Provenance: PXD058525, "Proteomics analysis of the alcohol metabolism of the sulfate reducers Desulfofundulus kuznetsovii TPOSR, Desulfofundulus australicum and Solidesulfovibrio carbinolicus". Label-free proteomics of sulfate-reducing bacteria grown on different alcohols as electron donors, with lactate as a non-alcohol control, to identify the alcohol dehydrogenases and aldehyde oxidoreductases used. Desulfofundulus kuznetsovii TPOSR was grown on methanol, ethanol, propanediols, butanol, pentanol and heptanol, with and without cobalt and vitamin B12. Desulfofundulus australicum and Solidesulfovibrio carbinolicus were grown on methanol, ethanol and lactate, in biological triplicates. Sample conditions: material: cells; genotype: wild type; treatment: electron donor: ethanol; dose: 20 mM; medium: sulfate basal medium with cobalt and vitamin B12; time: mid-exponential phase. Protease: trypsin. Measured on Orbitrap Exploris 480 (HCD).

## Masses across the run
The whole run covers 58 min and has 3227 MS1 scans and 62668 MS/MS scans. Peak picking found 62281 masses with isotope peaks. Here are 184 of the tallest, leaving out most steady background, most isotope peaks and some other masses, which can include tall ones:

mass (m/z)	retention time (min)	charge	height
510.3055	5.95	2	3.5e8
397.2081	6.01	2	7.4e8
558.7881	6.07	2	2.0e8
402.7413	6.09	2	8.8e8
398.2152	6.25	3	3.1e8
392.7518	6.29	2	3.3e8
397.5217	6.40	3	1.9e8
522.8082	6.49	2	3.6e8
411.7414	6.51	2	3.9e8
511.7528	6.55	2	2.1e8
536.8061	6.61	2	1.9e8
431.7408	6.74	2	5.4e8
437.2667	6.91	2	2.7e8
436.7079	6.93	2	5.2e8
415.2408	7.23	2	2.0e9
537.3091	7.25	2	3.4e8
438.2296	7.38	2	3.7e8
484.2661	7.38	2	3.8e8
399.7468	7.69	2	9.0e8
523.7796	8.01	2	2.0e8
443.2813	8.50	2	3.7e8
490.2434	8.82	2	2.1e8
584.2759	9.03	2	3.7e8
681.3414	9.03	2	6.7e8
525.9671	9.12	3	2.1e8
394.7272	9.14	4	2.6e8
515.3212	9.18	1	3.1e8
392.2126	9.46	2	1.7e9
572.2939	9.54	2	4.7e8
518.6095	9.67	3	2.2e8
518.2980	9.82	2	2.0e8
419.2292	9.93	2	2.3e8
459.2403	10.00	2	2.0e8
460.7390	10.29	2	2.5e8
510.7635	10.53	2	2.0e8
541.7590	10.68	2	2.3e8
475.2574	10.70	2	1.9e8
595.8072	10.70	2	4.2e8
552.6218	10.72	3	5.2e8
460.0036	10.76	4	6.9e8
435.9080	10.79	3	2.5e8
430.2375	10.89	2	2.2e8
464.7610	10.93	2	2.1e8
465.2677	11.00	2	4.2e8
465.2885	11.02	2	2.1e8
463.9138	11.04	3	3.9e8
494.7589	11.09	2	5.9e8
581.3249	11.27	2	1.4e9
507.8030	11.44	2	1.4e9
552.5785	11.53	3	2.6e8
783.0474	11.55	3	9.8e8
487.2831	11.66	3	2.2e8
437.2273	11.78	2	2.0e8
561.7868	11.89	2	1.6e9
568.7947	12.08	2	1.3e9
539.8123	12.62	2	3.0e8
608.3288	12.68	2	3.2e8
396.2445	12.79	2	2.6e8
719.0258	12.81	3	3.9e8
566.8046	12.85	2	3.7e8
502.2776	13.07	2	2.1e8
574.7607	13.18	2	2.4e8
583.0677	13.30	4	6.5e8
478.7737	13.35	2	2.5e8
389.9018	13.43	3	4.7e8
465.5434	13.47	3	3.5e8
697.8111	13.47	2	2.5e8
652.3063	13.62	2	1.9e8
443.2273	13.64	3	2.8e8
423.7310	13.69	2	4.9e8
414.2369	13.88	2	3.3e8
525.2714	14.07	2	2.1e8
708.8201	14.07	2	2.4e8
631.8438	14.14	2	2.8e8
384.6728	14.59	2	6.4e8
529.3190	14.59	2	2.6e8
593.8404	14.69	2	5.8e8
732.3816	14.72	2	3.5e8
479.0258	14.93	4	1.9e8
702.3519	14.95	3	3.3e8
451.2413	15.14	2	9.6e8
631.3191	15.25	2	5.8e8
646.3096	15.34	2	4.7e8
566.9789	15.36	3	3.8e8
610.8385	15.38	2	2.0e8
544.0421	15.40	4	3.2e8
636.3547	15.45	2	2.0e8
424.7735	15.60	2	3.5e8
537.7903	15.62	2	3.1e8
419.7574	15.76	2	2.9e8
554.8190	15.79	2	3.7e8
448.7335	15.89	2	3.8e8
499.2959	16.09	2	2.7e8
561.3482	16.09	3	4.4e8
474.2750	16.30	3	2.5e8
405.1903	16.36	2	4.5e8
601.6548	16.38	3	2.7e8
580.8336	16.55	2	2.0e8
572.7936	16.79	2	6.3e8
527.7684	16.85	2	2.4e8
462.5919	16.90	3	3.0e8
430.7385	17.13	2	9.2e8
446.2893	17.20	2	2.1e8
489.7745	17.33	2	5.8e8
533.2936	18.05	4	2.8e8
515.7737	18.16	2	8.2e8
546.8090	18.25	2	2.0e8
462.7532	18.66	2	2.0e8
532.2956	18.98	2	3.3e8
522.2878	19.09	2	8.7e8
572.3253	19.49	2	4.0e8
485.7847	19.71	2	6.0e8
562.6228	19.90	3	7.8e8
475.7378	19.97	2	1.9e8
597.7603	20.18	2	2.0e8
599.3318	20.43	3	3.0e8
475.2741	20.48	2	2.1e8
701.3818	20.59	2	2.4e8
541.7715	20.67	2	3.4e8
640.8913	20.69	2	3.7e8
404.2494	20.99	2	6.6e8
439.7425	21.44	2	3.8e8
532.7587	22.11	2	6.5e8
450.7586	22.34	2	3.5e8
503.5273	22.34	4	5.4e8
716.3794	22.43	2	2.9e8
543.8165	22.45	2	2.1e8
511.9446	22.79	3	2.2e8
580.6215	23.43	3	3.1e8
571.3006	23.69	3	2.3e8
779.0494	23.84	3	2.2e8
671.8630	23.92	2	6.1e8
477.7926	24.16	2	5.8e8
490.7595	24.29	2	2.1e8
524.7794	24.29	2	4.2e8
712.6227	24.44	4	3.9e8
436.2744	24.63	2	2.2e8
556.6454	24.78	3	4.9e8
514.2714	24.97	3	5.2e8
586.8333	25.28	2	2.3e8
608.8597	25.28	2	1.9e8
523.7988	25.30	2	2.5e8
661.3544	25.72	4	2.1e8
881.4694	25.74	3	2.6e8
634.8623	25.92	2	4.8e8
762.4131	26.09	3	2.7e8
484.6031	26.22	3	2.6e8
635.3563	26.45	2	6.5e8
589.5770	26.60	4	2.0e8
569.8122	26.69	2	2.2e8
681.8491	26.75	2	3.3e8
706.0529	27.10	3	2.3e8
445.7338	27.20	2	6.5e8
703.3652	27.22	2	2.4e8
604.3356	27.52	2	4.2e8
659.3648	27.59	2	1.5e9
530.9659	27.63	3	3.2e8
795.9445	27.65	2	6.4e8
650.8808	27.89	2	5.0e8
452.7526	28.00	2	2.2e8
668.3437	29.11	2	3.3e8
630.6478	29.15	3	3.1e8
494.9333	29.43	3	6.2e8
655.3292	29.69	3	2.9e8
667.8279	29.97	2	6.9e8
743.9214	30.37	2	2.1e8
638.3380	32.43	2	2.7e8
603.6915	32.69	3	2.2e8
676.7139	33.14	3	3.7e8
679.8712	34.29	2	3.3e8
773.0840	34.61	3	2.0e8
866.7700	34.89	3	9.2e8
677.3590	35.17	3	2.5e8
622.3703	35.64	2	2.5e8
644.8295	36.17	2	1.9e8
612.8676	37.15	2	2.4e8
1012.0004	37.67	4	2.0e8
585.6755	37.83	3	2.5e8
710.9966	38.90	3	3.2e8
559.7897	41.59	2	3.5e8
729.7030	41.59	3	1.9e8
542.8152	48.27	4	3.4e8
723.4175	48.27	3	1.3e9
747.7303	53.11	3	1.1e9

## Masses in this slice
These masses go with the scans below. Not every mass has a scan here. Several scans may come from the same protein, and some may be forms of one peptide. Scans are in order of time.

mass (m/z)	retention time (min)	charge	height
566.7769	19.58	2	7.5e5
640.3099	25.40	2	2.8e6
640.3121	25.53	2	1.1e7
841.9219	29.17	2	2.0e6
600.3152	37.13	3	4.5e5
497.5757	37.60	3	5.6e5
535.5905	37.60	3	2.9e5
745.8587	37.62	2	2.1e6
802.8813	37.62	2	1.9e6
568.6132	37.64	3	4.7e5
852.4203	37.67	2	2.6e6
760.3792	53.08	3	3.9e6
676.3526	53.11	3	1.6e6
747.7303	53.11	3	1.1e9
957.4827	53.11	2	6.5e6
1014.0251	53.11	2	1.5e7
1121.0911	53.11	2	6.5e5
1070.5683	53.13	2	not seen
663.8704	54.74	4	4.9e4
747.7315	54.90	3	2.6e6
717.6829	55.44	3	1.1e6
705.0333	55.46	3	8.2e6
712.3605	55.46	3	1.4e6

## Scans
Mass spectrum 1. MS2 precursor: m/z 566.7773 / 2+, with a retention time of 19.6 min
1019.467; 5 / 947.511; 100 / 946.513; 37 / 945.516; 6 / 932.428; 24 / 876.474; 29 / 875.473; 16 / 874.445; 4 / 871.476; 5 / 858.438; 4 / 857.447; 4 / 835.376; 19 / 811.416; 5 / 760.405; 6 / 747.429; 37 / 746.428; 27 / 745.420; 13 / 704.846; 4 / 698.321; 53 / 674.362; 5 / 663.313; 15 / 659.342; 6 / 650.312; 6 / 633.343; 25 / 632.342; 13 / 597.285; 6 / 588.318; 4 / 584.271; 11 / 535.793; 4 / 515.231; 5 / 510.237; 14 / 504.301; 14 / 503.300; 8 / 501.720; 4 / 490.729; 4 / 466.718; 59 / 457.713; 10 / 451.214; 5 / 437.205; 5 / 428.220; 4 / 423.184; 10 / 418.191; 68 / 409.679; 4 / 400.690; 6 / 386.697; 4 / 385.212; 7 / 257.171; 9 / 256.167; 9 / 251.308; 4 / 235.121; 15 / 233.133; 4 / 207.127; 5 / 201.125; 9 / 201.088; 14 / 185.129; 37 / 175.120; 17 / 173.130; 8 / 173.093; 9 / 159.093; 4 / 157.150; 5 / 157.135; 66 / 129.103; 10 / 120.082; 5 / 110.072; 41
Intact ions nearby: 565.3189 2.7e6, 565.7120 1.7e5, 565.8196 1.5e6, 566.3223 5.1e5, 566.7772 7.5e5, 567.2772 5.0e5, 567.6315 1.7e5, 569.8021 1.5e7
ID: ISPHNFMMR - 99%
From: Adenylyl-sulfate reductase subunit alpha (aprA, A0A4P6HRV0, Solidesulfovibrio carbinolicus)
Fragment matches:
m/z 175.120: y1
m/z 437.205: y3
m/z 584.271: y4
m/z 698.321: y5
m/z 835.376: y6
m/z 418.191: y6++
m/z 932.428: y7
m/z 466.718: y7++
m/z 1019.467: y8
m/z 510.237: y8++
m/z 201.125: b2
m/z 409.679: y6-NH3++
m/z 501.720: y8-NH3++
m/z 173.130: a2
m/z 110.072: Imm-H
m/z 120.082: Imm-F

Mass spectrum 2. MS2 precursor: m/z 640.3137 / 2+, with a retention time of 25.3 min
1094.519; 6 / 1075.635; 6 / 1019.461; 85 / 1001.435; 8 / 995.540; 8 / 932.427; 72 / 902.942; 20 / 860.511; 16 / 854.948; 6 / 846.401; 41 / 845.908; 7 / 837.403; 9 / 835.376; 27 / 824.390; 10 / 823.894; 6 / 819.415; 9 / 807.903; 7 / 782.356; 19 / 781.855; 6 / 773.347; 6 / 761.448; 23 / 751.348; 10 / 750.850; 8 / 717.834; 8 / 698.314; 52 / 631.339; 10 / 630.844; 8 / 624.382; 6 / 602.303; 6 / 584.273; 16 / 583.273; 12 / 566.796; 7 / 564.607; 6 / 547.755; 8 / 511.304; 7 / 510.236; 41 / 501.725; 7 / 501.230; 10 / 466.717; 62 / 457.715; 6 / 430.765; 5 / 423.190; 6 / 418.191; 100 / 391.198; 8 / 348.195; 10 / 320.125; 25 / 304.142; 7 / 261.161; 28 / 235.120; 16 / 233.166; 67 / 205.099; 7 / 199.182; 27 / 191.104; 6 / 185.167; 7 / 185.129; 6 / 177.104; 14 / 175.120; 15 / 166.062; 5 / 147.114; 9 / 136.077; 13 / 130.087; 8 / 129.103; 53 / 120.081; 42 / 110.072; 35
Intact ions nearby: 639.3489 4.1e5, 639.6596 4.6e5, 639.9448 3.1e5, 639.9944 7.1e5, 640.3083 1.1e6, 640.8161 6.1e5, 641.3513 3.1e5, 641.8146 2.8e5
Relative to scan 1, this peptide measures about 147.07 Da heavier. The peaks in common include scan 1's y4, y5, y6, y6++, y7, y7++, y8 and y8++. Shifted by that mass: that scan's b2 to 348.195 (b3 here).
ID: FISPHNFMMR - 99%
From: Adenylyl-sulfate reductase subunit alpha (aprA, A0A4P6HRV0, Solidesulfovibrio carbinolicus)
Fragment matches:
m/z 175.120: y1
m/z 584.273: y4
m/z 698.314: y5
m/z 835.376: y6
m/z 418.191: y6++
m/z 932.427: y7
m/z 466.717: y7++
m/z 1019.461: y8
m/z 510.236: y8++
m/z 261.161: b2
m/z 348.195: b3
m/z 501.230: y8-H2O++
m/z 501.725: y8-NH3++
m/z 233.166: a2
m/z 235.120: internal PH
m/z 110.072: Imm-H
m/z 120.081: Imm-F

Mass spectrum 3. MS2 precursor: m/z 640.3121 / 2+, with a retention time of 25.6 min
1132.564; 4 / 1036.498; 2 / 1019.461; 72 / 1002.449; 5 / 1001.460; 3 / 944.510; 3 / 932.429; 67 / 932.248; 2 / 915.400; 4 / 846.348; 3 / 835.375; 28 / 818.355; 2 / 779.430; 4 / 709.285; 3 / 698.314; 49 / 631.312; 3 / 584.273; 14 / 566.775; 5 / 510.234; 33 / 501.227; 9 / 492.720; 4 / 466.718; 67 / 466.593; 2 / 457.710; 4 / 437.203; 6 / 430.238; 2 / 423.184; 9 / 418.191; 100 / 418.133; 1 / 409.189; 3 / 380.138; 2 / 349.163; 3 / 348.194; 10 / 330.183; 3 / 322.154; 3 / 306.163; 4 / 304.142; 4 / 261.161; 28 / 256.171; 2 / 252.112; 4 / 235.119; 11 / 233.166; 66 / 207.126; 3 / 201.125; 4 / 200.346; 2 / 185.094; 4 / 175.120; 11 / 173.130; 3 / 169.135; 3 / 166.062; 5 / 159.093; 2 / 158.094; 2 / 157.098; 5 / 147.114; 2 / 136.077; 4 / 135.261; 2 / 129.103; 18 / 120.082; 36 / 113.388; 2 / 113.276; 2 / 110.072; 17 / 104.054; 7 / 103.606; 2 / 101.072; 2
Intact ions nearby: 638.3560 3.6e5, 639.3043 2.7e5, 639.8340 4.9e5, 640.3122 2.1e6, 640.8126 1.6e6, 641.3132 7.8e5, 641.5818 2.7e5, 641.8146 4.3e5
Same precursor as scan 2 and at about the same time. Recurring here: scan 2's y4, y5, y6, y6++, y7, y7++, y8 and y8++.
ID: FISPHNFMMR - 99%
From: Adenylyl-sulfate reductase subunit alpha (aprA, A0A4P6HRV0, Solidesulfovibrio carbinolicus)
Fragment matches:
m/z 175.120: y1
m/z 306.163: y2
m/z 437.203: y3
m/z 584.273: y4
m/z 698.314: y5
m/z 835.375: y6
m/z 418.191: y6++
m/z 932.429: y7
m/z 466.718: y7++
m/z 1019.461: y8
m/z 510.234: y8++
m/z 566.775: y9++
m/z 261.161: b2
m/z 348.194: b3
m/z 158.094: y1-NH3
m/z 818.355: y6-NH3
m/z 915.400: y7-NH3
m/z 1001.460: y8-H2O
m/z 501.227: y8-H2O++
m/z 330.183: b3-H2O
m/z 233.166: a2
m/z 631.312: parent-H2O++
m/z 157.098: internal SP-CO
m/z 173.130: internal IS-CO
m/z 185.094: internal SP
m/z 201.125: internal IS
m/z 207.126: internal PH-CO
m/z 235.119: internal PH
m/z 252.112: internal HN
m/z 304.142: internal SPH-H2O
m/z 322.154: internal SPH
m/z 349.163: internal PHN
m/z 104.054: Imm-M
m/z 110.072: Imm-H
m/z 120.082: Imm-F

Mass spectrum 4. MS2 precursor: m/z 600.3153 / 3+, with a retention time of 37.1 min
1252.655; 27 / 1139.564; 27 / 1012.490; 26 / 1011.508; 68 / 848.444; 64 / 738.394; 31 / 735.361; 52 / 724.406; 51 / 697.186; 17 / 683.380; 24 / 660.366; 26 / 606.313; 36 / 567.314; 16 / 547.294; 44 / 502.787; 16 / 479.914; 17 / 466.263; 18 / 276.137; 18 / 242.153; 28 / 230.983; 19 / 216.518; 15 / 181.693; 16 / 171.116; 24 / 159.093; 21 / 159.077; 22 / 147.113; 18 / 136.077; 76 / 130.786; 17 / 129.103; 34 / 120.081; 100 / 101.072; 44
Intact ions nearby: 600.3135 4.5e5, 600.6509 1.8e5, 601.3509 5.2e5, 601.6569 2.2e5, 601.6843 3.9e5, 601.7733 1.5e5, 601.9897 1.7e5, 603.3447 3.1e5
ID: TGFQLLQYLEEDSKK - 99%
From: Adenylyl-sulfate reductase subunit alpha (aprA, A0A4P6HRV0, Solidesulfovibrio carbinolicus)
Fragment matches:
m/z 147.113: y1
m/z 606.313: y5
m/z 735.361: y6
m/z 848.444: y7
m/z 1011.508: y8
m/z 1139.564: y9
m/z 1252.655: y10
m/z 683.380: y11++
m/z 159.077: b2
m/z 547.294: b5
m/z 660.366: b6
m/z 129.103: y1-H2O
m/z 738.394: y12-H2O++
m/z 242.153: internal QL
m/z 276.137: internal FQ
m/z 101.072: Imm-Q
m/z 120.081: Imm-F
m/z 136.077: Imm-Y

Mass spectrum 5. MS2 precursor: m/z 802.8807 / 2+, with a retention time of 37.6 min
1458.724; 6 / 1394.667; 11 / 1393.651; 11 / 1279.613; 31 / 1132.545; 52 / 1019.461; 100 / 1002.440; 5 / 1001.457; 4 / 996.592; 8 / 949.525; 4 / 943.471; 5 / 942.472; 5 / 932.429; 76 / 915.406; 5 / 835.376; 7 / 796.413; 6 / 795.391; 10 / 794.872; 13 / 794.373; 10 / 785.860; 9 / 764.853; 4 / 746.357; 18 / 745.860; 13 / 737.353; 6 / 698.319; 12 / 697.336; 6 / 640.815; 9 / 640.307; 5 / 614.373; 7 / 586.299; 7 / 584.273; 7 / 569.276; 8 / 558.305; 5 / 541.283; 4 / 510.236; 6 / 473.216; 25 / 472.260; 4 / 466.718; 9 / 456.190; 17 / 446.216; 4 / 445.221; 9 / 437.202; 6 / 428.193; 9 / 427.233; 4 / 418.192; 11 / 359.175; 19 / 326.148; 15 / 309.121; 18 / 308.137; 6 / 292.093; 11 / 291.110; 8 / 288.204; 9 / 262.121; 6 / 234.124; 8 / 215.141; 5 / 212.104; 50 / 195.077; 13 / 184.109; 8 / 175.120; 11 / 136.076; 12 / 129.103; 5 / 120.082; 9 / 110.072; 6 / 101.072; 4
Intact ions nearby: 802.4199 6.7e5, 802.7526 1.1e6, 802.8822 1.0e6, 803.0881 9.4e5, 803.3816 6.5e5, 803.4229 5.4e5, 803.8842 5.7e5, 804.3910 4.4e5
Against scan 2, this peptide measures about 325.13 Da heavier. The peaks in common include scan 2's y4, y5, y6, y6++, y7, y7++, y8 and y8++. Shifted by that mass: that scan's b2 to 586.299 (b5 here).
ID: NPNFISPHNFMMR - 99%
From: Adenylyl-sulfate reductase subunit alpha (aprA, A0A4P6HRV0, Solidesulfovibrio carbinolicus)
Fragment matches:
m/z 175.120: y1
m/z 437.202: y3
m/z 584.273: y4
m/z 698.319: y5
m/z 835.376: y6
m/z 418.192: y6++
m/z 932.429: y7
m/z 466.718: y7++
m/z 1019.461: y8
m/z 510.236: y8++
m/z 1132.545: y9
m/z 1279.613: y10
m/z 640.307: y10++
m/z 1393.651: y11
m/z 697.336: y11++
m/z 745.860: y12++
m/z 212.104: b2
m/z 326.148: b3
m/z 473.216: b4
m/z 586.299: b5
m/z 915.406: y7-NH3
m/z 1001.457: y8-H2O
m/z 1002.440: y8-NH3
m/z 737.353: y12-NH3++
m/z 195.077: b2-NH3
m/z 308.137: b3-H2O
m/z 309.121: b3-NH3
m/z 456.190: b4-NH3
m/z 569.276: b5-NH3
m/z 445.221: b8-H2O++
m/z 184.109: a2
m/z 558.305: a5
m/z 794.373: parent-NH3++
m/z 234.124: internal NF-CO
m/z 262.121: internal NF
m/z 359.175: internal PNF
m/z 472.260: internal PNFI
m/z 110.072: Imm-H
m/z 120.082: Imm-F
m/z 746.357: y12++ M+1
m/z 794.872: parent-NH3++ M+1

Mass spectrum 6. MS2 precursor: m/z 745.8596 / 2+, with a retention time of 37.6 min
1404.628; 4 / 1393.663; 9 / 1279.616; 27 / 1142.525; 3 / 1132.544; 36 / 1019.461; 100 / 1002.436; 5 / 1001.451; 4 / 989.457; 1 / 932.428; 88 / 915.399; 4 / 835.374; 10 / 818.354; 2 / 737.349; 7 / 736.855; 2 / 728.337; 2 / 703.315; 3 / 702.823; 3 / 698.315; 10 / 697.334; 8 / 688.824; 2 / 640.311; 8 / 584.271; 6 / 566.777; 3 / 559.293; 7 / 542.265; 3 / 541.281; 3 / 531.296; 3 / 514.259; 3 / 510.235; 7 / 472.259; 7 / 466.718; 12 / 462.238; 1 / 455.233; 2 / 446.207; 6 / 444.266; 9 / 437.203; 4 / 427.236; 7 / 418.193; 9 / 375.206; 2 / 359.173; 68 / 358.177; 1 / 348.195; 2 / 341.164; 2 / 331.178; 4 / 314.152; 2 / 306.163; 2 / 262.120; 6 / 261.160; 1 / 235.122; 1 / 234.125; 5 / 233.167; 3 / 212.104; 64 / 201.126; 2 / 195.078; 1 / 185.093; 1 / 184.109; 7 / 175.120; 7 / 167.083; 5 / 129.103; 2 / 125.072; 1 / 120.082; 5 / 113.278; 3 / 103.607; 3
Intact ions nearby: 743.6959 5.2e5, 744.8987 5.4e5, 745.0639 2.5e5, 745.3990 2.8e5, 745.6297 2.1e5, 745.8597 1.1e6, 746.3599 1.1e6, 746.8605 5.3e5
Against scan 5, this peptide measures about 114.04 Da lighter. The two peak together, so the shorter may have broken off the longer in the ion source. The peaks in common include scan 5's y7++, y8, y8++, y9, y10, y10++, y11 and y11++. Moved by the same mass: scan 5's b3 to 212.104 (b2 here), b4 to 359.173 (b3 here), b5 to 472.259 (b4 here).
ID: PNFISPHNFMMR - 99%
From: Adenylyl-sulfate reductase subunit alpha (aprA, A0A4P6HRV0, Solidesulfovibrio carbinolicus)
Fragment matches:
m/z 175.120: y1
m/z 306.163: y2
m/z 437.203: y3
m/z 584.271: y4
m/z 698.315: y5
m/z 835.374: y6
m/z 418.193: y6++
m/z 932.428: y7
m/z 466.718: y7++
m/z 1019.461: y8
m/z 510.235: y8++
m/z 1132.544: y9
m/z 566.777: y9++
m/z 1279.616: y10
m/z 640.311: y10++
m/z 1393.663: y11
m/z 697.334: y11++
m/z 212.104: b2
m/z 359.173: b3
m/z 472.259: b4
m/z 559.293: b5
m/z 818.354: y6-NH3
m/z 915.399: y7-NH3
m/z 1001.451: y8-H2O
m/z 1002.436: y8-NH3
m/z 688.824: y11-NH3++
m/z 195.078: b2-NH3
m/z 341.164: b3-H2O
m/z 455.233: b4-NH3
m/z 541.281: b5-H2O
m/z 542.265: b5-NH3
m/z 184.109: a2
m/z 331.178: a3
m/z 444.266: a4
m/z 531.296: a5
m/z 736.855: parent-H2O++
m/z 737.349: parent-NH3++
m/z 167.083: internal SP-H2O
m/z 185.093: internal SP
m/z 201.126: internal IS
m/z 233.167: internal FI-CO
m/z 234.125: internal NF-CO
m/z 235.122: internal PH
m/z 261.160: internal FI
m/z 262.120: internal NF
m/z 348.195: internal FIS
m/z 375.206: internal NFI
m/z 462.238: internal NFIS
m/z 120.082: Imm-F

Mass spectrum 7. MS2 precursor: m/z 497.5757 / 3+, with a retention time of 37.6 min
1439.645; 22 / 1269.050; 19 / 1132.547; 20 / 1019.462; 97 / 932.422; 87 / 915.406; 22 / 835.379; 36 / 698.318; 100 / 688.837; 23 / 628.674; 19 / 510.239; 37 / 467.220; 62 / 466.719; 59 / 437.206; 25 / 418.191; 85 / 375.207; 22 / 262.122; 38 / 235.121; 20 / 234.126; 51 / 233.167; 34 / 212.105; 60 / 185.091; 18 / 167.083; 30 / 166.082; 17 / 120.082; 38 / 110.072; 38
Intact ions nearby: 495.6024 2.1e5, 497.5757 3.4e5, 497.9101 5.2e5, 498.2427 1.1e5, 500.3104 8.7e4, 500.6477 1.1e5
Same neutral mass as scan 6, in a different charge state and at about the same time. The peaks in common include scan 6's y5, y6, y6++, y7, y7++, y8, y8++ and y9.
ID: PNFISPHNFMMR - 98%
From: Adenylyl-sulfate reductase subunit alpha (aprA, A0A4P6HRV0, Solidesulfovibrio carbinolicus)
Fragment matches:
m/z 437.206: y3
m/z 698.318: y5
m/z 835.379: y6
m/z 418.191: y6++
m/z 932.422: y7
m/z 466.719: y7++
m/z 1019.462: y8
m/z 510.239: y8++
m/z 1132.547: y9
m/z 212.105: b2
m/z 915.406: y7-NH3
m/z 234.126: internal NF-CO
m/z 235.121: internal PH
m/z 262.122: internal NF
m/z 375.207: internal NFI
m/z 110.072: Imm-H
m/z 120.082: Imm-F
m/z 467.220: y7++ M+1

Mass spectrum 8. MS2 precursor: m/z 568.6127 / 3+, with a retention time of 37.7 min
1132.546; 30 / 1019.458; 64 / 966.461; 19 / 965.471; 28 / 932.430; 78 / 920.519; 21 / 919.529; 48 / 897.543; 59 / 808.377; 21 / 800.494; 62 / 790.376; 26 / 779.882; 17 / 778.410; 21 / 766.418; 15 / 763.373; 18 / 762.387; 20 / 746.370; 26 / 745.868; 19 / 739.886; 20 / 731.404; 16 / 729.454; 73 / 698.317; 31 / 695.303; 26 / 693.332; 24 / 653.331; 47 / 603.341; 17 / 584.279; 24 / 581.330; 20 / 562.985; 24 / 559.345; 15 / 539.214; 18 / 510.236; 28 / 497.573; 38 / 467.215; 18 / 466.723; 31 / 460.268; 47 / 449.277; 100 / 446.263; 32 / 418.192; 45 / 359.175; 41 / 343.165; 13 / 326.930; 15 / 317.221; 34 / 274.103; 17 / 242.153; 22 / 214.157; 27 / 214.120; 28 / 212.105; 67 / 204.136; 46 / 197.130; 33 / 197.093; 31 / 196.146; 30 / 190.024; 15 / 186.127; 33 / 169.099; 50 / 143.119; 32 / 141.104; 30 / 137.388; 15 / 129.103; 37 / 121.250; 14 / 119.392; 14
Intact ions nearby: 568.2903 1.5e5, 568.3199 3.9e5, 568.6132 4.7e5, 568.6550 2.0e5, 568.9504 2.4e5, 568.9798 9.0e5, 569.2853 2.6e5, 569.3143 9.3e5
Against scan 5, this peptide measures about 99.07 Da heavier. The two peak together, so the shorter may have broken off the longer in the ion source. Recurring here: that scan's y5, y6++, y7, y7++, y8, y8++, y9 and y12++.
ID: VNPNFISPHNFMMR - 99%
From: Adenylyl-sulfate reductase subunit alpha (aprA, A0A4P6HRV0, Solidesulfovibrio carbinolicus)
Fragment matches:
m/z 584.279: y4
m/z 698.317: y5
m/z 418.192: y6++
m/z 932.430: y7
m/z 466.723: y7++
m/z 1019.458: y8
m/z 510.236: y8++
m/z 1132.546: y9
m/z 745.868: y12++
m/z 497.573: y12+++
m/z 214.120: b2
m/z 197.093: b2-NH3
m/z 186.127: a2
m/z 359.175: internal PNF
m/z 746.370: y12++ M+1

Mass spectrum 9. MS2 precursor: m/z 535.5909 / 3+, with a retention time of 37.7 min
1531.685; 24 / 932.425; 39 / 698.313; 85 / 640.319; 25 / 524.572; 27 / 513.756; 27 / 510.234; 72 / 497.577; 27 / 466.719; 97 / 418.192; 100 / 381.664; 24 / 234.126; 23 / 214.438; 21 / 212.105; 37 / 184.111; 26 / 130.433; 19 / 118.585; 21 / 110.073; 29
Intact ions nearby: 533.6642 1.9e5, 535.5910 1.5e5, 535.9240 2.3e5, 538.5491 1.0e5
The same neutral mass as scan 5, at another charge and at about the same time. The peaks in common include scan 5's b2, y5, y6++, y7, y7++, y8++ and y10++.
ID: NPNFISPHNFMMR - 99%
From: Adenylyl-sulfate reductase subunit alpha (aprA, A0A4P6HRV0, Solidesulfovibrio carbinolicus)
Fragment matches:
m/z 698.313: y5
m/z 418.192: y6++
m/z 932.425: y7
m/z 466.719: y7++
m/z 510.234: y8++
m/z 640.319: y10++
m/z 497.577: y12+++
m/z 212.105: b2
m/z 184.111: a2
m/z 110.073: Imm-H

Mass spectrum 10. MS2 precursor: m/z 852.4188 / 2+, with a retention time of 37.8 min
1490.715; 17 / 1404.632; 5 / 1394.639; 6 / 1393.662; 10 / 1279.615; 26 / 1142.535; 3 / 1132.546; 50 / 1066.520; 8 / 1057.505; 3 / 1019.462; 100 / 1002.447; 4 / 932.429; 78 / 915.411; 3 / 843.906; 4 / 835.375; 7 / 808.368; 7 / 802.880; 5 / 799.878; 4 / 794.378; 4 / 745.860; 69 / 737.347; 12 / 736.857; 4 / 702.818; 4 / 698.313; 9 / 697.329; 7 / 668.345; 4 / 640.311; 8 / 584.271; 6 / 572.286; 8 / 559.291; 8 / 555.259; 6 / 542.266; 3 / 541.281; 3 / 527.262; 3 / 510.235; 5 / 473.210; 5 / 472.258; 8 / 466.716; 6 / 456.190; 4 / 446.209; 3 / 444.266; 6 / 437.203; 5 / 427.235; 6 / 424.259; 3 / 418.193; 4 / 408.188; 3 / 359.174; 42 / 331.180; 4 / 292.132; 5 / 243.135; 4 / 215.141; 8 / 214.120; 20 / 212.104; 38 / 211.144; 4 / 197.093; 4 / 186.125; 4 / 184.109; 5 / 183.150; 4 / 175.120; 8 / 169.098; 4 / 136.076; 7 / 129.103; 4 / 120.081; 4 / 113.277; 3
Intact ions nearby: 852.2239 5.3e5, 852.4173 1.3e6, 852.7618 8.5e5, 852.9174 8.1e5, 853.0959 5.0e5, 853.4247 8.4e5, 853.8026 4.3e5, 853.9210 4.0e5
Same neutral mass as scan 8, at another charge and at about the same time. Recurring here: scan 8's y4, y5, y7, y7++, y8, y8++, y9 and y12++.
ID: VNPNFISPHNFMMR - 99%
From: Adenylyl-sulfate reductase subunit alpha (aprA, A0A4P6HRV0, Solidesulfovibrio carbinolicus)
Fragment matches:
m/z 175.120: y1
m/z 437.203: y3
m/z 584.271: y4
m/z 698.313: y5
m/z 835.375: y6
m/z 932.429: y7
m/z 466.716: y7++
m/z 1019.462: y8
m/z 510.235: y8++
m/z 1132.546: y9
m/z 1279.615: y10
m/z 640.311: y10++
m/z 1393.662: y11
m/z 697.329: y11++
m/z 1490.715: y12
m/z 745.860: y12++
m/z 802.880: y13++
m/z 214.120: b2
m/z 572.286: b5
m/z 736.857: y12-H2O++
m/z 737.347: y12-NH3++
m/z 197.093: b2-NH3
m/z 408.188: b4-NH3
m/z 555.259: b5-NH3
m/z 668.345: b6-NH3
m/z 186.125: a2
m/z 843.906: parent-NH3++
m/z 184.109: internal NP-CO
m/z 212.104: internal NP
m/z 359.174: internal PNF
m/z 472.258: internal PNFI
m/z 559.291: internal PNFIS
m/z 120.081: Imm-F

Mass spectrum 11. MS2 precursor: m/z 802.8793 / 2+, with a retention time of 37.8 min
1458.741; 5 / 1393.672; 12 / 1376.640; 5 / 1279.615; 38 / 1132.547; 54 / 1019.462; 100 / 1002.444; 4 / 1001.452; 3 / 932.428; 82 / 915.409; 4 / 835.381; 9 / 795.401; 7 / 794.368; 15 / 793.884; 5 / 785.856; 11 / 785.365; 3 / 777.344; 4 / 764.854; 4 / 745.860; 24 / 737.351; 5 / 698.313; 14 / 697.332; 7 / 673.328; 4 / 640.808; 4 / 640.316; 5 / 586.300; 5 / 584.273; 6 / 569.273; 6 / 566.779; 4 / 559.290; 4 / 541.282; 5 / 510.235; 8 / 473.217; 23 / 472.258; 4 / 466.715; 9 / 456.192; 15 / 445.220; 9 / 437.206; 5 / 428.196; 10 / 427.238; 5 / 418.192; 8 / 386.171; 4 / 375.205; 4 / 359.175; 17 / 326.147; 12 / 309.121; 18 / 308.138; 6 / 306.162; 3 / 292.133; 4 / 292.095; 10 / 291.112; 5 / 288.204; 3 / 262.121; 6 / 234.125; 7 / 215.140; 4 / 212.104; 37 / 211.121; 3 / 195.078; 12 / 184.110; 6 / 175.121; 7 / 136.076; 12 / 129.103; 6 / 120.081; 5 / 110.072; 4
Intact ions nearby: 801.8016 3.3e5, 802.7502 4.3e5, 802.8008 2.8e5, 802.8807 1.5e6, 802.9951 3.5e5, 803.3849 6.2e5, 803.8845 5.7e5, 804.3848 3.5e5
Same precursor as scan 5 and at about the same time. Shared peaks include that scan's y8, y8++, y9, y10, y10++, y11, y11++ and y12++.
ID: NPNFISPHNFMMR - 99%
From: Adenylyl-sulfate reductase subunit alpha (aprA, A0A4P6HRV0, Solidesulfovibrio carbinolicus)
Fragment matches:
m/z 175.121: y1
m/z 306.162: y2
m/z 437.206: y3
m/z 584.273: y4
m/z 698.313: y5
m/z 835.381: y6
m/z 418.192: y6++
m/z 932.428: y7
m/z 466.715: y7++
m/z 1019.462: y8
m/z 510.235: y8++
m/z 1132.547: y9
m/z 566.779: y9++
m/z 1279.615: y10
m/z 640.316: y10++
m/z 1393.672: y11
m/z 697.332: y11++
m/z 745.860: y12++
m/z 212.104: b2
m/z 326.147: b3
m/z 473.217: b4
m/z 586.300: b5
m/z 673.328: b6
m/z 915.409: y7-NH3
m/z 1001.452: y8-H2O
m/z 1002.444: y8-NH3
m/z 1376.640: y11-NH3
m/z 737.351: y12-NH3++
m/z 195.078: b2-NH3
m/z 308.138: b3-H2O
m/z 309.121: b3-NH3
m/z 456.192: b4-NH3
m/z 569.273: b5-NH3
m/z 445.220: b8-H2O++
m/z 184.110: a2
m/z 793.884: parent-H2O++
m/z 794.368: parent-NH3++
m/z 234.125: internal NF-CO
m/z 262.121: internal NF
m/z 359.175: internal PNF
m/z 375.205: internal NFI
m/z 472.258: internal PNFI
m/z 559.290: internal PNFIS
m/z 110.072: Imm-H
m/z 120.081: Imm-F

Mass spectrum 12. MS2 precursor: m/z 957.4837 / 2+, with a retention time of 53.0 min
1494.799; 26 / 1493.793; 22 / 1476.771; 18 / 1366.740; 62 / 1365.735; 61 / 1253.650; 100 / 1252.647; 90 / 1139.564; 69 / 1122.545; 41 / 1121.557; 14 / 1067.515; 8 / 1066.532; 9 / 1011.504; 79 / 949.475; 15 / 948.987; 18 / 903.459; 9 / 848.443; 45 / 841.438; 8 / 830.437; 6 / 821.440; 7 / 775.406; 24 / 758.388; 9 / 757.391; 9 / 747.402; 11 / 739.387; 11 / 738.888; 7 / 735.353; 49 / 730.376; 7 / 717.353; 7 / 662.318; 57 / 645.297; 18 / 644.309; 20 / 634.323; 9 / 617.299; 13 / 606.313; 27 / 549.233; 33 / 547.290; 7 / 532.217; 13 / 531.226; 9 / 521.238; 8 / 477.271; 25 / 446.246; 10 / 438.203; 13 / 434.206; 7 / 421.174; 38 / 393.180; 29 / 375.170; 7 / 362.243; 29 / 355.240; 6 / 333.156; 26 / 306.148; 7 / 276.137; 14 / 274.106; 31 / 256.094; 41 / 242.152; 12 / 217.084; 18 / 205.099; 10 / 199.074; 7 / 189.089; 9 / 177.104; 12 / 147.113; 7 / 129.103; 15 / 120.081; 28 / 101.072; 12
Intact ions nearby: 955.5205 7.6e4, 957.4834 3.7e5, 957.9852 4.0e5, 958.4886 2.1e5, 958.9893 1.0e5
Compared with scan 4, the neutral mass is about 115.03 Da heavier. Shared peaks include that scan's y1, y5, y6, y7, y8, y9 and y10. Shifted by that mass: that scan's b2 to 274.106 (b3 here), b5 to 662.318 (b6 here), b6 to 775.406 (b7 here).
ID: DTGFQLLQYLEEDSKK - 99%
From: Adenylyl-sulfate reductase subunit alpha (aprA, A0A4P6HRV0, Solidesulfovibrio carbinolicus)
Fragment matches:
m/z 147.113: y1
m/z 362.243: y3
m/z 477.271: y4
m/z 606.313: y5
m/z 735.353: y6
m/z 848.443: y7
m/z 1011.504: y8
m/z 1139.564: y9
m/z 1252.647: y10
m/z 1365.735: y11
m/z 1493.793: y12
m/z 747.402: y12++
m/z 217.084: b2
m/z 274.106: b3
m/z 421.174: b4
m/z 549.233: b5
m/z 662.318: b6
m/z 775.406: b7
m/z 903.459: b8
m/z 1066.532: b9
m/z 129.103: y1-H2O
m/z 717.353: y6-H2O
m/z 830.437: y7-H2O
m/z 1121.557: y9-H2O
m/z 1122.545: y9-NH3
m/z 1476.771: y12-NH3
m/z 738.888: y12-NH3++
m/z 199.074: b2-H2O
m/z 256.094: b3-H2O
m/z 531.226: b5-H2O
m/z 644.309: b6-H2O
m/z 645.297: b6-NH3
m/z 757.391: b7-H2O
m/z 189.089: a2
m/z 393.180: a4
m/z 521.238: a5
m/z 634.323: a6
m/z 177.104: internal GF-CO
m/z 205.099: internal GF
m/z 242.152: internal QL
m/z 276.137: internal FQ
m/z 306.148: internal TGF
m/z 333.156: internal GFQ
m/z 434.206: internal TGFQ
m/z 101.072: Imm-Q
m/z 120.081: Imm-F
m/z 739.387: y12-NH3++ M+1
m/z 1253.650: y10 M+1
m/z 1366.740: y11 M+1
m/z 1494.799: y12 M+1

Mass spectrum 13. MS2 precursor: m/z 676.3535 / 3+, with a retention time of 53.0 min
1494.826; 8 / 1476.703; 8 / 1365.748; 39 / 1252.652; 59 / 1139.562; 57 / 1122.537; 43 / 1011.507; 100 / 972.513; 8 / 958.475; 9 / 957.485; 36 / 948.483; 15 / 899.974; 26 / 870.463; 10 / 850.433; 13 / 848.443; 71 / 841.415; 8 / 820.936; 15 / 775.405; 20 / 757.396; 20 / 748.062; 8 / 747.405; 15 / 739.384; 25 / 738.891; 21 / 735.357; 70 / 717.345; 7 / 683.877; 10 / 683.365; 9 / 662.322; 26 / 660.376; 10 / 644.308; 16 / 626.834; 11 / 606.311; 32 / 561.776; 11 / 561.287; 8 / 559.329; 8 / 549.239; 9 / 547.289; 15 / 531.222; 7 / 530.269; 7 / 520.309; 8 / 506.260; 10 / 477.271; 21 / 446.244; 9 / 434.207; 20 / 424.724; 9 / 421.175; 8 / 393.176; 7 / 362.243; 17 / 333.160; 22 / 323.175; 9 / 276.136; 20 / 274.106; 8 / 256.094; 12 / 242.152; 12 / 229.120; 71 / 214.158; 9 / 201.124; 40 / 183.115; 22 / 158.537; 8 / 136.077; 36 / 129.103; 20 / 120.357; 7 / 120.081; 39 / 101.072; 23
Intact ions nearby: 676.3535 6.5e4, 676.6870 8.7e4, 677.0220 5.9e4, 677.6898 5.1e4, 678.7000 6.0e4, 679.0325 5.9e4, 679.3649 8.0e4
Compared with scan 12, the neutral mass is about 113.09 Da heavier. The two peak together, so the shorter may have broken off the longer in the ion source. The peaks in common include scan 12's y5, y6, y7, y8, y9, y10, y11 and y12++. Shifted by that mass: that scan's b5 to 662.322 (b6 here), b6 to 775.405 (b7 here).
ID: LDTGFQLLQYLEEDSKK - 99%
From: Adenylyl-sulfate reductase subunit alpha (aprA, A0A4P6HRV0, Solidesulfovibrio carbinolicus)
Fragment matches:
m/z 362.243: y3
m/z 477.271: y4
m/z 606.311: y5
m/z 735.357: y6
m/z 848.443: y7
m/z 424.724: y7++
m/z 1011.507: y8
m/z 506.260: y8++
m/z 1139.562: y9
m/z 1252.652: y10
m/z 626.834: y10++
m/z 1365.748: y11
m/z 683.365: y11++
m/z 747.405: y12++
m/z 820.936: y13++
m/z 899.974: y15++
m/z 957.485: y16++
m/z 229.120: b2
m/z 662.322: b6
m/z 775.405: b7
m/z 129.103: y1-H2O
m/z 717.345: y6-H2O
m/z 1122.537: y9-NH3
m/z 561.287: y9-H2O++
m/z 561.776: y9-NH3++
m/z 738.891: y12-NH3++
m/z 948.483: y16-H2O++
m/z 644.308: b6-H2O
m/z 757.396: b7-H2O
m/z 201.124: a2
m/z 214.158: internal QL-CO
m/z 242.152: internal QL
m/z 256.094: internal DTG-H2O
m/z 274.106: internal DTG
m/z 276.136: internal FQ
m/z 333.160: internal GFQ
m/z 421.175: internal DTGF
m/z 434.207: internal TGFQ
m/z 446.244: internal GFQL
m/z 101.072: Imm-Q
m/z 120.081: Imm-F
m/z 136.077: Imm-Y

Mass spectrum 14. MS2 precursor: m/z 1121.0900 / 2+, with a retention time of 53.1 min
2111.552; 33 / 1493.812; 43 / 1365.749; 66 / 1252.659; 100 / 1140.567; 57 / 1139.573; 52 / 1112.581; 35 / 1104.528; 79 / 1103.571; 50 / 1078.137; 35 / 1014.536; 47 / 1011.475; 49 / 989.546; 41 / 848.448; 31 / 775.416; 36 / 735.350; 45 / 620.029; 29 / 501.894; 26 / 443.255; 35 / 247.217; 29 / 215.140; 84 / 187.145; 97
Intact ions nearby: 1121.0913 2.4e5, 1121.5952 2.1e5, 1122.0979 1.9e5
Relative to scan 13, the neutral mass is about 214.13 Da heavier. The two peak together, so the shorter may have broken off the longer in the ion source. The peaks in common include scan 13's y6, y7, y9, y10 and y11. Moved by the same mass: that scan's b2 to 443.255 (b4 here), b7 to 989.546 (b9 here).
ID: TLLDTGFQLLQYLEEDSKK - 90%
From: Adenylyl-sulfate reductase subunit alpha (aprA, A0A4P6HRV0, Solidesulfovibrio carbinolicus)
Fragment matches:
m/z 735.350: y6
m/z 848.448: y7
m/z 1139.573: y9
m/z 1252.659: y10
m/z 1365.749: y11
m/z 1493.812: y12
m/z 215.140: b2
m/z 443.255: b4
m/z 989.546: b9
m/z 187.145: a2
m/z 1112.581: parent-NH3++
m/z 1140.567: y9 M+1

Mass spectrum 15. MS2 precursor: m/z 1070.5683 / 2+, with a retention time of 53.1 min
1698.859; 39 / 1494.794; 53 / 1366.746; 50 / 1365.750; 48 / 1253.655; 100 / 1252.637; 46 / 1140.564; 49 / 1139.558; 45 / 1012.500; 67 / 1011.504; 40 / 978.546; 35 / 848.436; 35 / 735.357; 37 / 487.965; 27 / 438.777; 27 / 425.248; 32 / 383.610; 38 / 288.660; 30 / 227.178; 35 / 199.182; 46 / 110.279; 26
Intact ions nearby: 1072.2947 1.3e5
Compared with scan 14, this peptide measures about 101.04 Da lighter. Shared peaks include scan 14's y6, y7, y9, y10 and y11.
ID: LLDTGFQLLQYLEEDSKK - 90%
From: Adenylyl-sulfate reductase subunit alpha (aprA, A0A4P6HRV0, Solidesulfovibrio carbinolicus)
Fragment matches:
m/z 735.357: y6
m/z 848.436: y7
m/z 1011.504: y8
m/z 1139.558: y9
m/z 1252.637: y10
m/z 1365.750: y11
m/z 227.178: b2
m/z 425.248: b4-H2O
m/z 199.182: a2
m/z 1140.564: y9 M+1
m/z 1366.746: y11 M+1

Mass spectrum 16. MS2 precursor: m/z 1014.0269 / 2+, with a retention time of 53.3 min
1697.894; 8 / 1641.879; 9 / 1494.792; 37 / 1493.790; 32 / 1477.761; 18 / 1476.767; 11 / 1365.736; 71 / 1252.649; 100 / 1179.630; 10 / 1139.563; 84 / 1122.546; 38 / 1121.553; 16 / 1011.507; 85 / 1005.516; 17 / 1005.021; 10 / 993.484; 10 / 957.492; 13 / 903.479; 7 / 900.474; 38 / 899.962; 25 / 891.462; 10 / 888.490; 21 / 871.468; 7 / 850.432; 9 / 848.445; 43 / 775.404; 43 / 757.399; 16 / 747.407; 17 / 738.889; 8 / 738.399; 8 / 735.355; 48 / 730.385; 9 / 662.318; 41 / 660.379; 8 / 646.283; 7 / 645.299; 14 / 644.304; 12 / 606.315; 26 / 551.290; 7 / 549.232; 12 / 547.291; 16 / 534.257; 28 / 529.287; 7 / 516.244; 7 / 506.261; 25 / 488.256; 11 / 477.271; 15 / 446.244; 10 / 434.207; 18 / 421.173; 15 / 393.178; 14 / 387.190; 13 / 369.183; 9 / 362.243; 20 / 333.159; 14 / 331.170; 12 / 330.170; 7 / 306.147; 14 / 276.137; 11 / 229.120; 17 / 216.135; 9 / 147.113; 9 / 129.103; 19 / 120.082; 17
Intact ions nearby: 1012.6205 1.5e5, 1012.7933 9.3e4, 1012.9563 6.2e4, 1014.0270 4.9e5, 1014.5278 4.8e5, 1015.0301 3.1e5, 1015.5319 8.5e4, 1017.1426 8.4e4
The same neutral mass as scan 13, in a different charge state and at about the same time. Recurring here: scan 13's y8, y8++, y9, y10, y11, y12++, y15++ and y16++.
ID: LDTGFQLLQYLEEDSKK - 99%
From: Adenylyl-sulfate reductase subunit alpha (aprA, A0A4P6HRV0, Solidesulfovibrio carbinolicus)
Fragment matches:
m/z 147.113: y1
m/z 362.243: y3
m/z 477.271: y4
m/z 606.315: y5
m/z 735.355: y6
m/z 848.445: y7
m/z 1011.507: y8
m/z 506.261: y8++
m/z 1139.563: y9
m/z 1252.649: y10
m/z 1365.736: y11
m/z 1493.790: y12
m/z 747.407: y12++
m/z 1697.894: y14
m/z 899.962: y15++
m/z 957.492: y16++
m/z 229.120: b2
m/z 330.170: b3
m/z 387.190: b4
m/z 534.257: b5
m/z 662.318: b6
m/z 775.404: b7
m/z 888.490: b8
m/z 1179.630: b10
m/z 129.103: y1-H2O
m/z 993.484: y8-H2O
m/z 1121.553: y9-H2O
m/z 1122.546: y9-NH3
m/z 1476.767: y12-NH3
m/z 738.399: y12-H2O++
m/z 738.889: y12-NH3++
m/z 891.462: y15-NH3++
m/z 369.183: b4-H2O
m/z 516.244: b5-H2O
m/z 644.304: b6-H2O
m/z 645.299: b6-NH3
m/z 757.399: b7-H2O
m/z 871.468: b8-NH3
m/z 1005.021: parent-H2O++
m/z 1005.516: parent-NH3++
m/z 216.135: internal SK
m/z 276.137: internal FQ
m/z 306.147: internal TGF
m/z 333.159: internal GFQ
m/z 421.173: internal DTGF
m/z 434.207: internal TGFQ
m/z 446.244: internal GFQL
m/z 120.082: Imm-F
m/z 1477.761: y12-NH3 M+1
m/z 1494.792: y12 M+1

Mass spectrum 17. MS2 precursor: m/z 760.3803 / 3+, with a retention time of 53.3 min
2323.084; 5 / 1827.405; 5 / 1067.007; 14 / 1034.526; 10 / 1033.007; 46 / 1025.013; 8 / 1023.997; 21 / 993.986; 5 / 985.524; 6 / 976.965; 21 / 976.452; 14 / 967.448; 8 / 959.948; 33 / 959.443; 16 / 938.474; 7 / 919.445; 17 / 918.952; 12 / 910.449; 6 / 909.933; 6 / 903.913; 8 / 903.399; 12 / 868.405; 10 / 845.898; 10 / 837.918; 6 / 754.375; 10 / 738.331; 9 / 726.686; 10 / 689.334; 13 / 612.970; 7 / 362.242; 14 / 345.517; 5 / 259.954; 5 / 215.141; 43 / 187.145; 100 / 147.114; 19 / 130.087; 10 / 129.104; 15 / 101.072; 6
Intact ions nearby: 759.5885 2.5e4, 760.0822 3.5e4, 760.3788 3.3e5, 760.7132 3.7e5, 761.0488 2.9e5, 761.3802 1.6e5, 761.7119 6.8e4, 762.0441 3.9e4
ID: TLLDTGFQLLQYLEEDSKK plus a calcium ion in place of two protons (+37.947 Da), site not determined - 40%
From: Adenylyl-sulfate reductase subunit alpha (aprA, A0A4P6HRV0, Solidesulfovibrio carbinolicus), if the peptide is right
Fragment matches:
m/z 147.114: y1
m/z 362.242: y3
m/z 868.405: y14++
m/z 918.952: y15++
m/z 976.452: y16++
m/z 1033.007: y17++
m/z 215.141: b2
m/z 1067.007: b18++
m/z 129.104: y1-H2O
m/z 130.087: y1-NH3
m/z 909.933: y15-H2O++
m/z 910.449: y15-NH3++
m/z 967.448: y16-H2O++
m/z 1023.997: y17-H2O++
m/z 187.145: a2
m/z 754.375: parent-H2O+++
m/z 101.072: Imm-Q
m/z 919.445: y15++ M+1

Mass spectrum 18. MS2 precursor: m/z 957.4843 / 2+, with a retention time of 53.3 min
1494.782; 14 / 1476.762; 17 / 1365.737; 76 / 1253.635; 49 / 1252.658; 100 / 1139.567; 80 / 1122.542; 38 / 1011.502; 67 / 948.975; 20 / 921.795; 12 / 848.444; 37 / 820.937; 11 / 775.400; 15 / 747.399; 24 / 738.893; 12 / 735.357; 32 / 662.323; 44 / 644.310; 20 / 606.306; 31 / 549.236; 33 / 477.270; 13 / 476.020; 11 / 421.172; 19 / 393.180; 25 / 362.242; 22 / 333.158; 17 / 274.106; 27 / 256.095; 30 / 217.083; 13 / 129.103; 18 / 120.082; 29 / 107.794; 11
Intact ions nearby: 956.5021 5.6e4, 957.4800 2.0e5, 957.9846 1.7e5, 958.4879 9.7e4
The same precursor as scan 12 and at about the same time. Shared peaks include scan 12's y5, y6, y7, y8, y9, y10, y11 and y12++.
ID: DTGFQLLQYLEEDSKK - 99%
From: Adenylyl-sulfate reductase subunit alpha (aprA, A0A4P6HRV0, Solidesulfovibrio carbinolicus)
Fragment matches:
m/z 362.242: y3
m/z 477.270: y4
m/z 606.306: y5
m/z 735.357: y6
m/z 848.444: y7
m/z 1011.502: y8
m/z 1139.567: y9
m/z 1252.658: y10
m/z 1365.737: y11
m/z 747.399: y12++
m/z 820.937: y13++
m/z 217.083: b2
m/z 274.106: b3
m/z 421.172: b4
m/z 549.236: b5
m/z 662.323: b6
m/z 775.400: b7
m/z 129.103: y1-H2O
m/z 1122.542: y9-NH3
m/z 1476.762: y12-NH3
m/z 738.893: y12-NH3++
m/z 256.095: b3-H2O
m/z 644.310: b6-H2O
m/z 393.180: a4
m/z 948.975: parent-NH3++
m/z 333.158: internal GFQ
m/z 120.082: Imm-F

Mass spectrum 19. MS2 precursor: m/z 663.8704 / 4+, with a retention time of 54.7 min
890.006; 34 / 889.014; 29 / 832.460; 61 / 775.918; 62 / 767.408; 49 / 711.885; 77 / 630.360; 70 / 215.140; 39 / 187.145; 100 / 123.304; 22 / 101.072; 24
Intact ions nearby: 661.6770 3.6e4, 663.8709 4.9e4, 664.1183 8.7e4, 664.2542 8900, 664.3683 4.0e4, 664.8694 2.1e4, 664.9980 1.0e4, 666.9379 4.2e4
ID: TLLDTGFQLLQYLEEDSKKLAAR - 90%
From: Adenylyl-sulfate reductase subunit alpha (aprA, A0A4P6HRV0, Solidesulfovibrio carbinolicus)
Fragment matches:
m/z 630.360: y11++
m/z 711.885: y12++
m/z 775.918: y13++
m/z 832.460: y14++
m/z 889.014: y15++
m/z 215.140: b2
m/z 767.408: y13-NH3++
m/z 187.145: a2
m/z 101.072: Imm-Q

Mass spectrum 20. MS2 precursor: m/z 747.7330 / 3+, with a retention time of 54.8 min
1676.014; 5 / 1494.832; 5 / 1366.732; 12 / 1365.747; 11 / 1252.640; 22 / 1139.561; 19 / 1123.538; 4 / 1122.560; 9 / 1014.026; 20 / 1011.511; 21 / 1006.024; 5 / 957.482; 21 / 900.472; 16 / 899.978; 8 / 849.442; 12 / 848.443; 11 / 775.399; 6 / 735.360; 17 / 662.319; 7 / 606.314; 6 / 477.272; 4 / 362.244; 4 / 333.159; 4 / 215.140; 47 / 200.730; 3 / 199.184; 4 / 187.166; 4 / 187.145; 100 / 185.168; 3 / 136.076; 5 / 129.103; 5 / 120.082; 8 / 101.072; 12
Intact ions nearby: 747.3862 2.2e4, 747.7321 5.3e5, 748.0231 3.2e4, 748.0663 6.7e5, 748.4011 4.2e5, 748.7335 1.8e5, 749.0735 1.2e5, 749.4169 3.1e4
Same neutral mass as scan 14, in a different charge state, but 2 min later. Recurring here: that scan's b2, y6, y7, y9, y10 and y11.
ID: TLLDTGFQLLQYLEEDSKK - 99%
From: Adenylyl-sulfate reductase subunit alpha (aprA, A0A4P6HRV0, Solidesulfovibrio carbinolicus)
Fragment matches:
m/z 362.244: y3
m/z 477.272: y4
m/z 606.314: y5
m/z 735.360: y6
m/z 848.443: y7
m/z 1011.511: y8
m/z 1139.561: y9
m/z 1252.640: y10
m/z 1365.747: y11
m/z 849.442: y14++
m/z 899.978: y15++
m/z 957.482: y16++
m/z 1014.026: y17++
m/z 215.140: b2
m/z 129.103: y1-H2O
m/z 1122.560: y9-NH3
m/z 187.145: a2
m/z 333.159: internal GFQ
m/z 101.072: Imm-Q
m/z 120.082: Imm-F
m/z 136.076: Imm-Y

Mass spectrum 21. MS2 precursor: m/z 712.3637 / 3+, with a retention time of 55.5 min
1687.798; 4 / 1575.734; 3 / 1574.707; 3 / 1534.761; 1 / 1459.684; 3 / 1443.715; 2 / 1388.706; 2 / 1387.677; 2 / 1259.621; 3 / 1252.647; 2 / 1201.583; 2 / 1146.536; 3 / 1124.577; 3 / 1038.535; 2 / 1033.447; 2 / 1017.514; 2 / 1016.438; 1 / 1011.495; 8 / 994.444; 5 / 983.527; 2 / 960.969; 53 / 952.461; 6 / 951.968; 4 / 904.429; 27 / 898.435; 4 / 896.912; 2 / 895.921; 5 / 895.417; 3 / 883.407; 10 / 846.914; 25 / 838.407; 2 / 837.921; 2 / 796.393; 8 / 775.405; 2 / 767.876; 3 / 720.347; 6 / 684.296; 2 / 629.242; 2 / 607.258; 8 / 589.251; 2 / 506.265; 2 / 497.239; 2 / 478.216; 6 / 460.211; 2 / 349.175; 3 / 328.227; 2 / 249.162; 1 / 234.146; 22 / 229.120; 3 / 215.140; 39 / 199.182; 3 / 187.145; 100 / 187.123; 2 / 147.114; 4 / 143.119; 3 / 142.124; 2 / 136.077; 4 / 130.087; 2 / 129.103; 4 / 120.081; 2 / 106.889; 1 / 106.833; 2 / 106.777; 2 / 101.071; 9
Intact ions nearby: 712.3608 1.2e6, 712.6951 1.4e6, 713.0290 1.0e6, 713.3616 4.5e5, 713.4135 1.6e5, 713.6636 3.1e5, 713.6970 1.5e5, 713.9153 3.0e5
ID: no confident match

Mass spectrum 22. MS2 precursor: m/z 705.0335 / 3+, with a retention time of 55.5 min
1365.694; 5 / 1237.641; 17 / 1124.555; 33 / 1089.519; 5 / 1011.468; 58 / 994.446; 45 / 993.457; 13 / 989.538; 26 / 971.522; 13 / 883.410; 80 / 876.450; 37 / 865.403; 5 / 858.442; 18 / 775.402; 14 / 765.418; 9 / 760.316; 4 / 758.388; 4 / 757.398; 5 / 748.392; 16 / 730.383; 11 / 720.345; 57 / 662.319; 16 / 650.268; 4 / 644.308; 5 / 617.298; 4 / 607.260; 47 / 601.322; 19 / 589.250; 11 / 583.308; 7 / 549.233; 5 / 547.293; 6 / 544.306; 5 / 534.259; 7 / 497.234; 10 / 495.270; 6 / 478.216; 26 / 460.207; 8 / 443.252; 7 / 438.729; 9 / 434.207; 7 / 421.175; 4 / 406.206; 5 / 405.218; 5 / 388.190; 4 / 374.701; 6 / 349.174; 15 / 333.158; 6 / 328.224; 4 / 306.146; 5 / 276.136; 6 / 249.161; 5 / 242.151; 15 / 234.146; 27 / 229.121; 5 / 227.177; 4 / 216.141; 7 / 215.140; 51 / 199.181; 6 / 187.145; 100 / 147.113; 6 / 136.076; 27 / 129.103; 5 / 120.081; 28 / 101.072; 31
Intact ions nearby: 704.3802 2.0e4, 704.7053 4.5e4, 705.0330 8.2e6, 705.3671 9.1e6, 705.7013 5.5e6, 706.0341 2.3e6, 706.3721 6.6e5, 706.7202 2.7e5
Against scan 14, the neutral mass is about 128.09 Da lighter. Recurring here: that scan's b2, b4 and b9. Shifted by that mass: that scan's y6 to 607.260 (y5 here), y7 to 720.345 (y6 here), y9 to 1011.468 (y8 here), y10 to 1124.555 (y9 here), y11 to 1237.641 (y10 here).
ID: TLLDTGFQLLQYLEEDSK - 99%
From: Adenylyl-sulfate reductase subunit alpha (aprA, A0A4P6HRV0, Solidesulfovibrio carbinolicus)
Fragment matches:
m/z 147.113: y1
m/z 234.146: y2
m/z 349.174: y3
m/z 478.216: y4
m/z 607.260: y5
m/z 720.345: y6
m/z 883.410: y7
m/z 1011.468: y8
m/z 1124.555: y9
m/z 1237.641: y10
m/z 1365.694: y11
m/z 215.140: b2
m/z 328.224: b3
m/z 443.252: b4
m/z 544.306: b5
m/z 601.322: b6
m/z 748.392: b7
m/z 876.450: b8
m/z 989.538: b9
m/z 129.103: y1-H2O
m/z 460.207: y4-H2O
m/z 589.250: y5-H2O
m/z 865.403: y7-H2O
m/z 993.457: y8-H2O
m/z 994.446: y8-NH3
m/z 497.234: y8-H2O++
m/z 583.308: b6-H2O
m/z 730.383: b7-H2O
m/z 858.442: b8-H2O
m/z 971.522: b9-H2O
m/z 187.145: a2
m/z 199.181: internal LL-CO
m/z 227.177: internal LL
m/z 229.121: internal LD
m/z 242.151: internal QL
m/z 276.136: internal FQ
m/z 306.146: internal TGF
m/z 333.158: internal GFQ
m/z 405.218: internal LQY
m/z 421.175: internal DTGF
m/z 434.207: internal TGFQ
m/z 534.259: internal QYLE
m/z 101.072: Imm-Q
m/z 120.081: Imm-F
m/z 136.076: Imm-Y

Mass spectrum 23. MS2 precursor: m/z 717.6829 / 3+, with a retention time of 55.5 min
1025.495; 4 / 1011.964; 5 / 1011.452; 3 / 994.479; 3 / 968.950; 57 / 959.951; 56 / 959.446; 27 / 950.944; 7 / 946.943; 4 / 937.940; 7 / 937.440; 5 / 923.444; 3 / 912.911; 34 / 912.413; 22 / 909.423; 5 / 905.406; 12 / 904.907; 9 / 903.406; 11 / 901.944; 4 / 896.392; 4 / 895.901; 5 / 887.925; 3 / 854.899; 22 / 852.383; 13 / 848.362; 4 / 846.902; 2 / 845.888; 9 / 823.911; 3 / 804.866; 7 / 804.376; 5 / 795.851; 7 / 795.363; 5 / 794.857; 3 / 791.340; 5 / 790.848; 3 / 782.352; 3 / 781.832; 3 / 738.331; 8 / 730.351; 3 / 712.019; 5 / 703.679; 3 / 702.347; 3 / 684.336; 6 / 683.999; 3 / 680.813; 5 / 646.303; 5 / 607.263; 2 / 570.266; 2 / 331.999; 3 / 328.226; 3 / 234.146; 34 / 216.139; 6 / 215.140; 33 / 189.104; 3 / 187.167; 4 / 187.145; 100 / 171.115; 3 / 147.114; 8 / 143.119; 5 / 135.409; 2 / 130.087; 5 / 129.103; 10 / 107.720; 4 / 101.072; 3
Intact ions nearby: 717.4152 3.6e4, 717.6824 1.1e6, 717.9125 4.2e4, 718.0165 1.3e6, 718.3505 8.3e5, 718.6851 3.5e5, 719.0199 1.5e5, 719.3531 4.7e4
ID: no peptide assigned

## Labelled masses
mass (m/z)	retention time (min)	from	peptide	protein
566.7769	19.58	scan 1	ISPHNFMMR	aprA
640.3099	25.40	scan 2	FISPHNFMMR	aprA
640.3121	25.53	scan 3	FISPHNFMMR	aprA
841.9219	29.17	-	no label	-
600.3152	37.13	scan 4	TGFQLLQYLEEDSKK	aprA
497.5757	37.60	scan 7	PNFISPHNFMMR	aprA
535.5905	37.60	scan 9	NPNFISPHNFMMR	aprA
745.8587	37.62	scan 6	PNFISPHNFMMR	aprA
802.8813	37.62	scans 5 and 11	NPNFISPHNFMMR	aprA
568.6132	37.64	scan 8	VNPNFISPHNFMMR	aprA
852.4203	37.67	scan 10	VNPNFISPHNFMMR	aprA
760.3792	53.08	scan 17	TLLDTGFQLLQYLEEDSKK with a calcium ion in place of two protons (+37.947 Da) (unlocalised) (only a guess)	aprA, if the peptide is right
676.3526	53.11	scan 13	LDTGFQLLQYLEEDSKK	aprA
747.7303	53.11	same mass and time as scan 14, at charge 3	TLLDTGFQLLQYLEEDSKK	aprA
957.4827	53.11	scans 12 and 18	DTGFQLLQYLEEDSKK	aprA
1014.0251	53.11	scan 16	LDTGFQLLQYLEEDSKK	aprA
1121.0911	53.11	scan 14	TLLDTGFQLLQYLEEDSKK	aprA
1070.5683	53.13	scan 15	LLDTGFQLLQYLEEDSKK	aprA
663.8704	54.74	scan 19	TLLDTGFQLLQYLEEDSKKLAAR	aprA
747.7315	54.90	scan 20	TLLDTGFQLLQYLEEDSKK	aprA
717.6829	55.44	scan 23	no label	-
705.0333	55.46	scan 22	TLLDTGFQLLQYLEEDSK	aprA
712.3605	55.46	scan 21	no label	-

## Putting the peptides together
- Scans 1, 2, 3, 4, 5, 6, 7, 8, 9, 10, 11, 12, 13, 14, 15, 16, 18, 19, 20 and 22: 12 peptides of Adenylyl-sulfate reductase subunit alpha (aprA, A0A4P6HRV0, Solidesulfovibrio carbinolicus). These scans cover residues 530-543 and 564-586 of its 666 residues. Scan 17 may belong here too.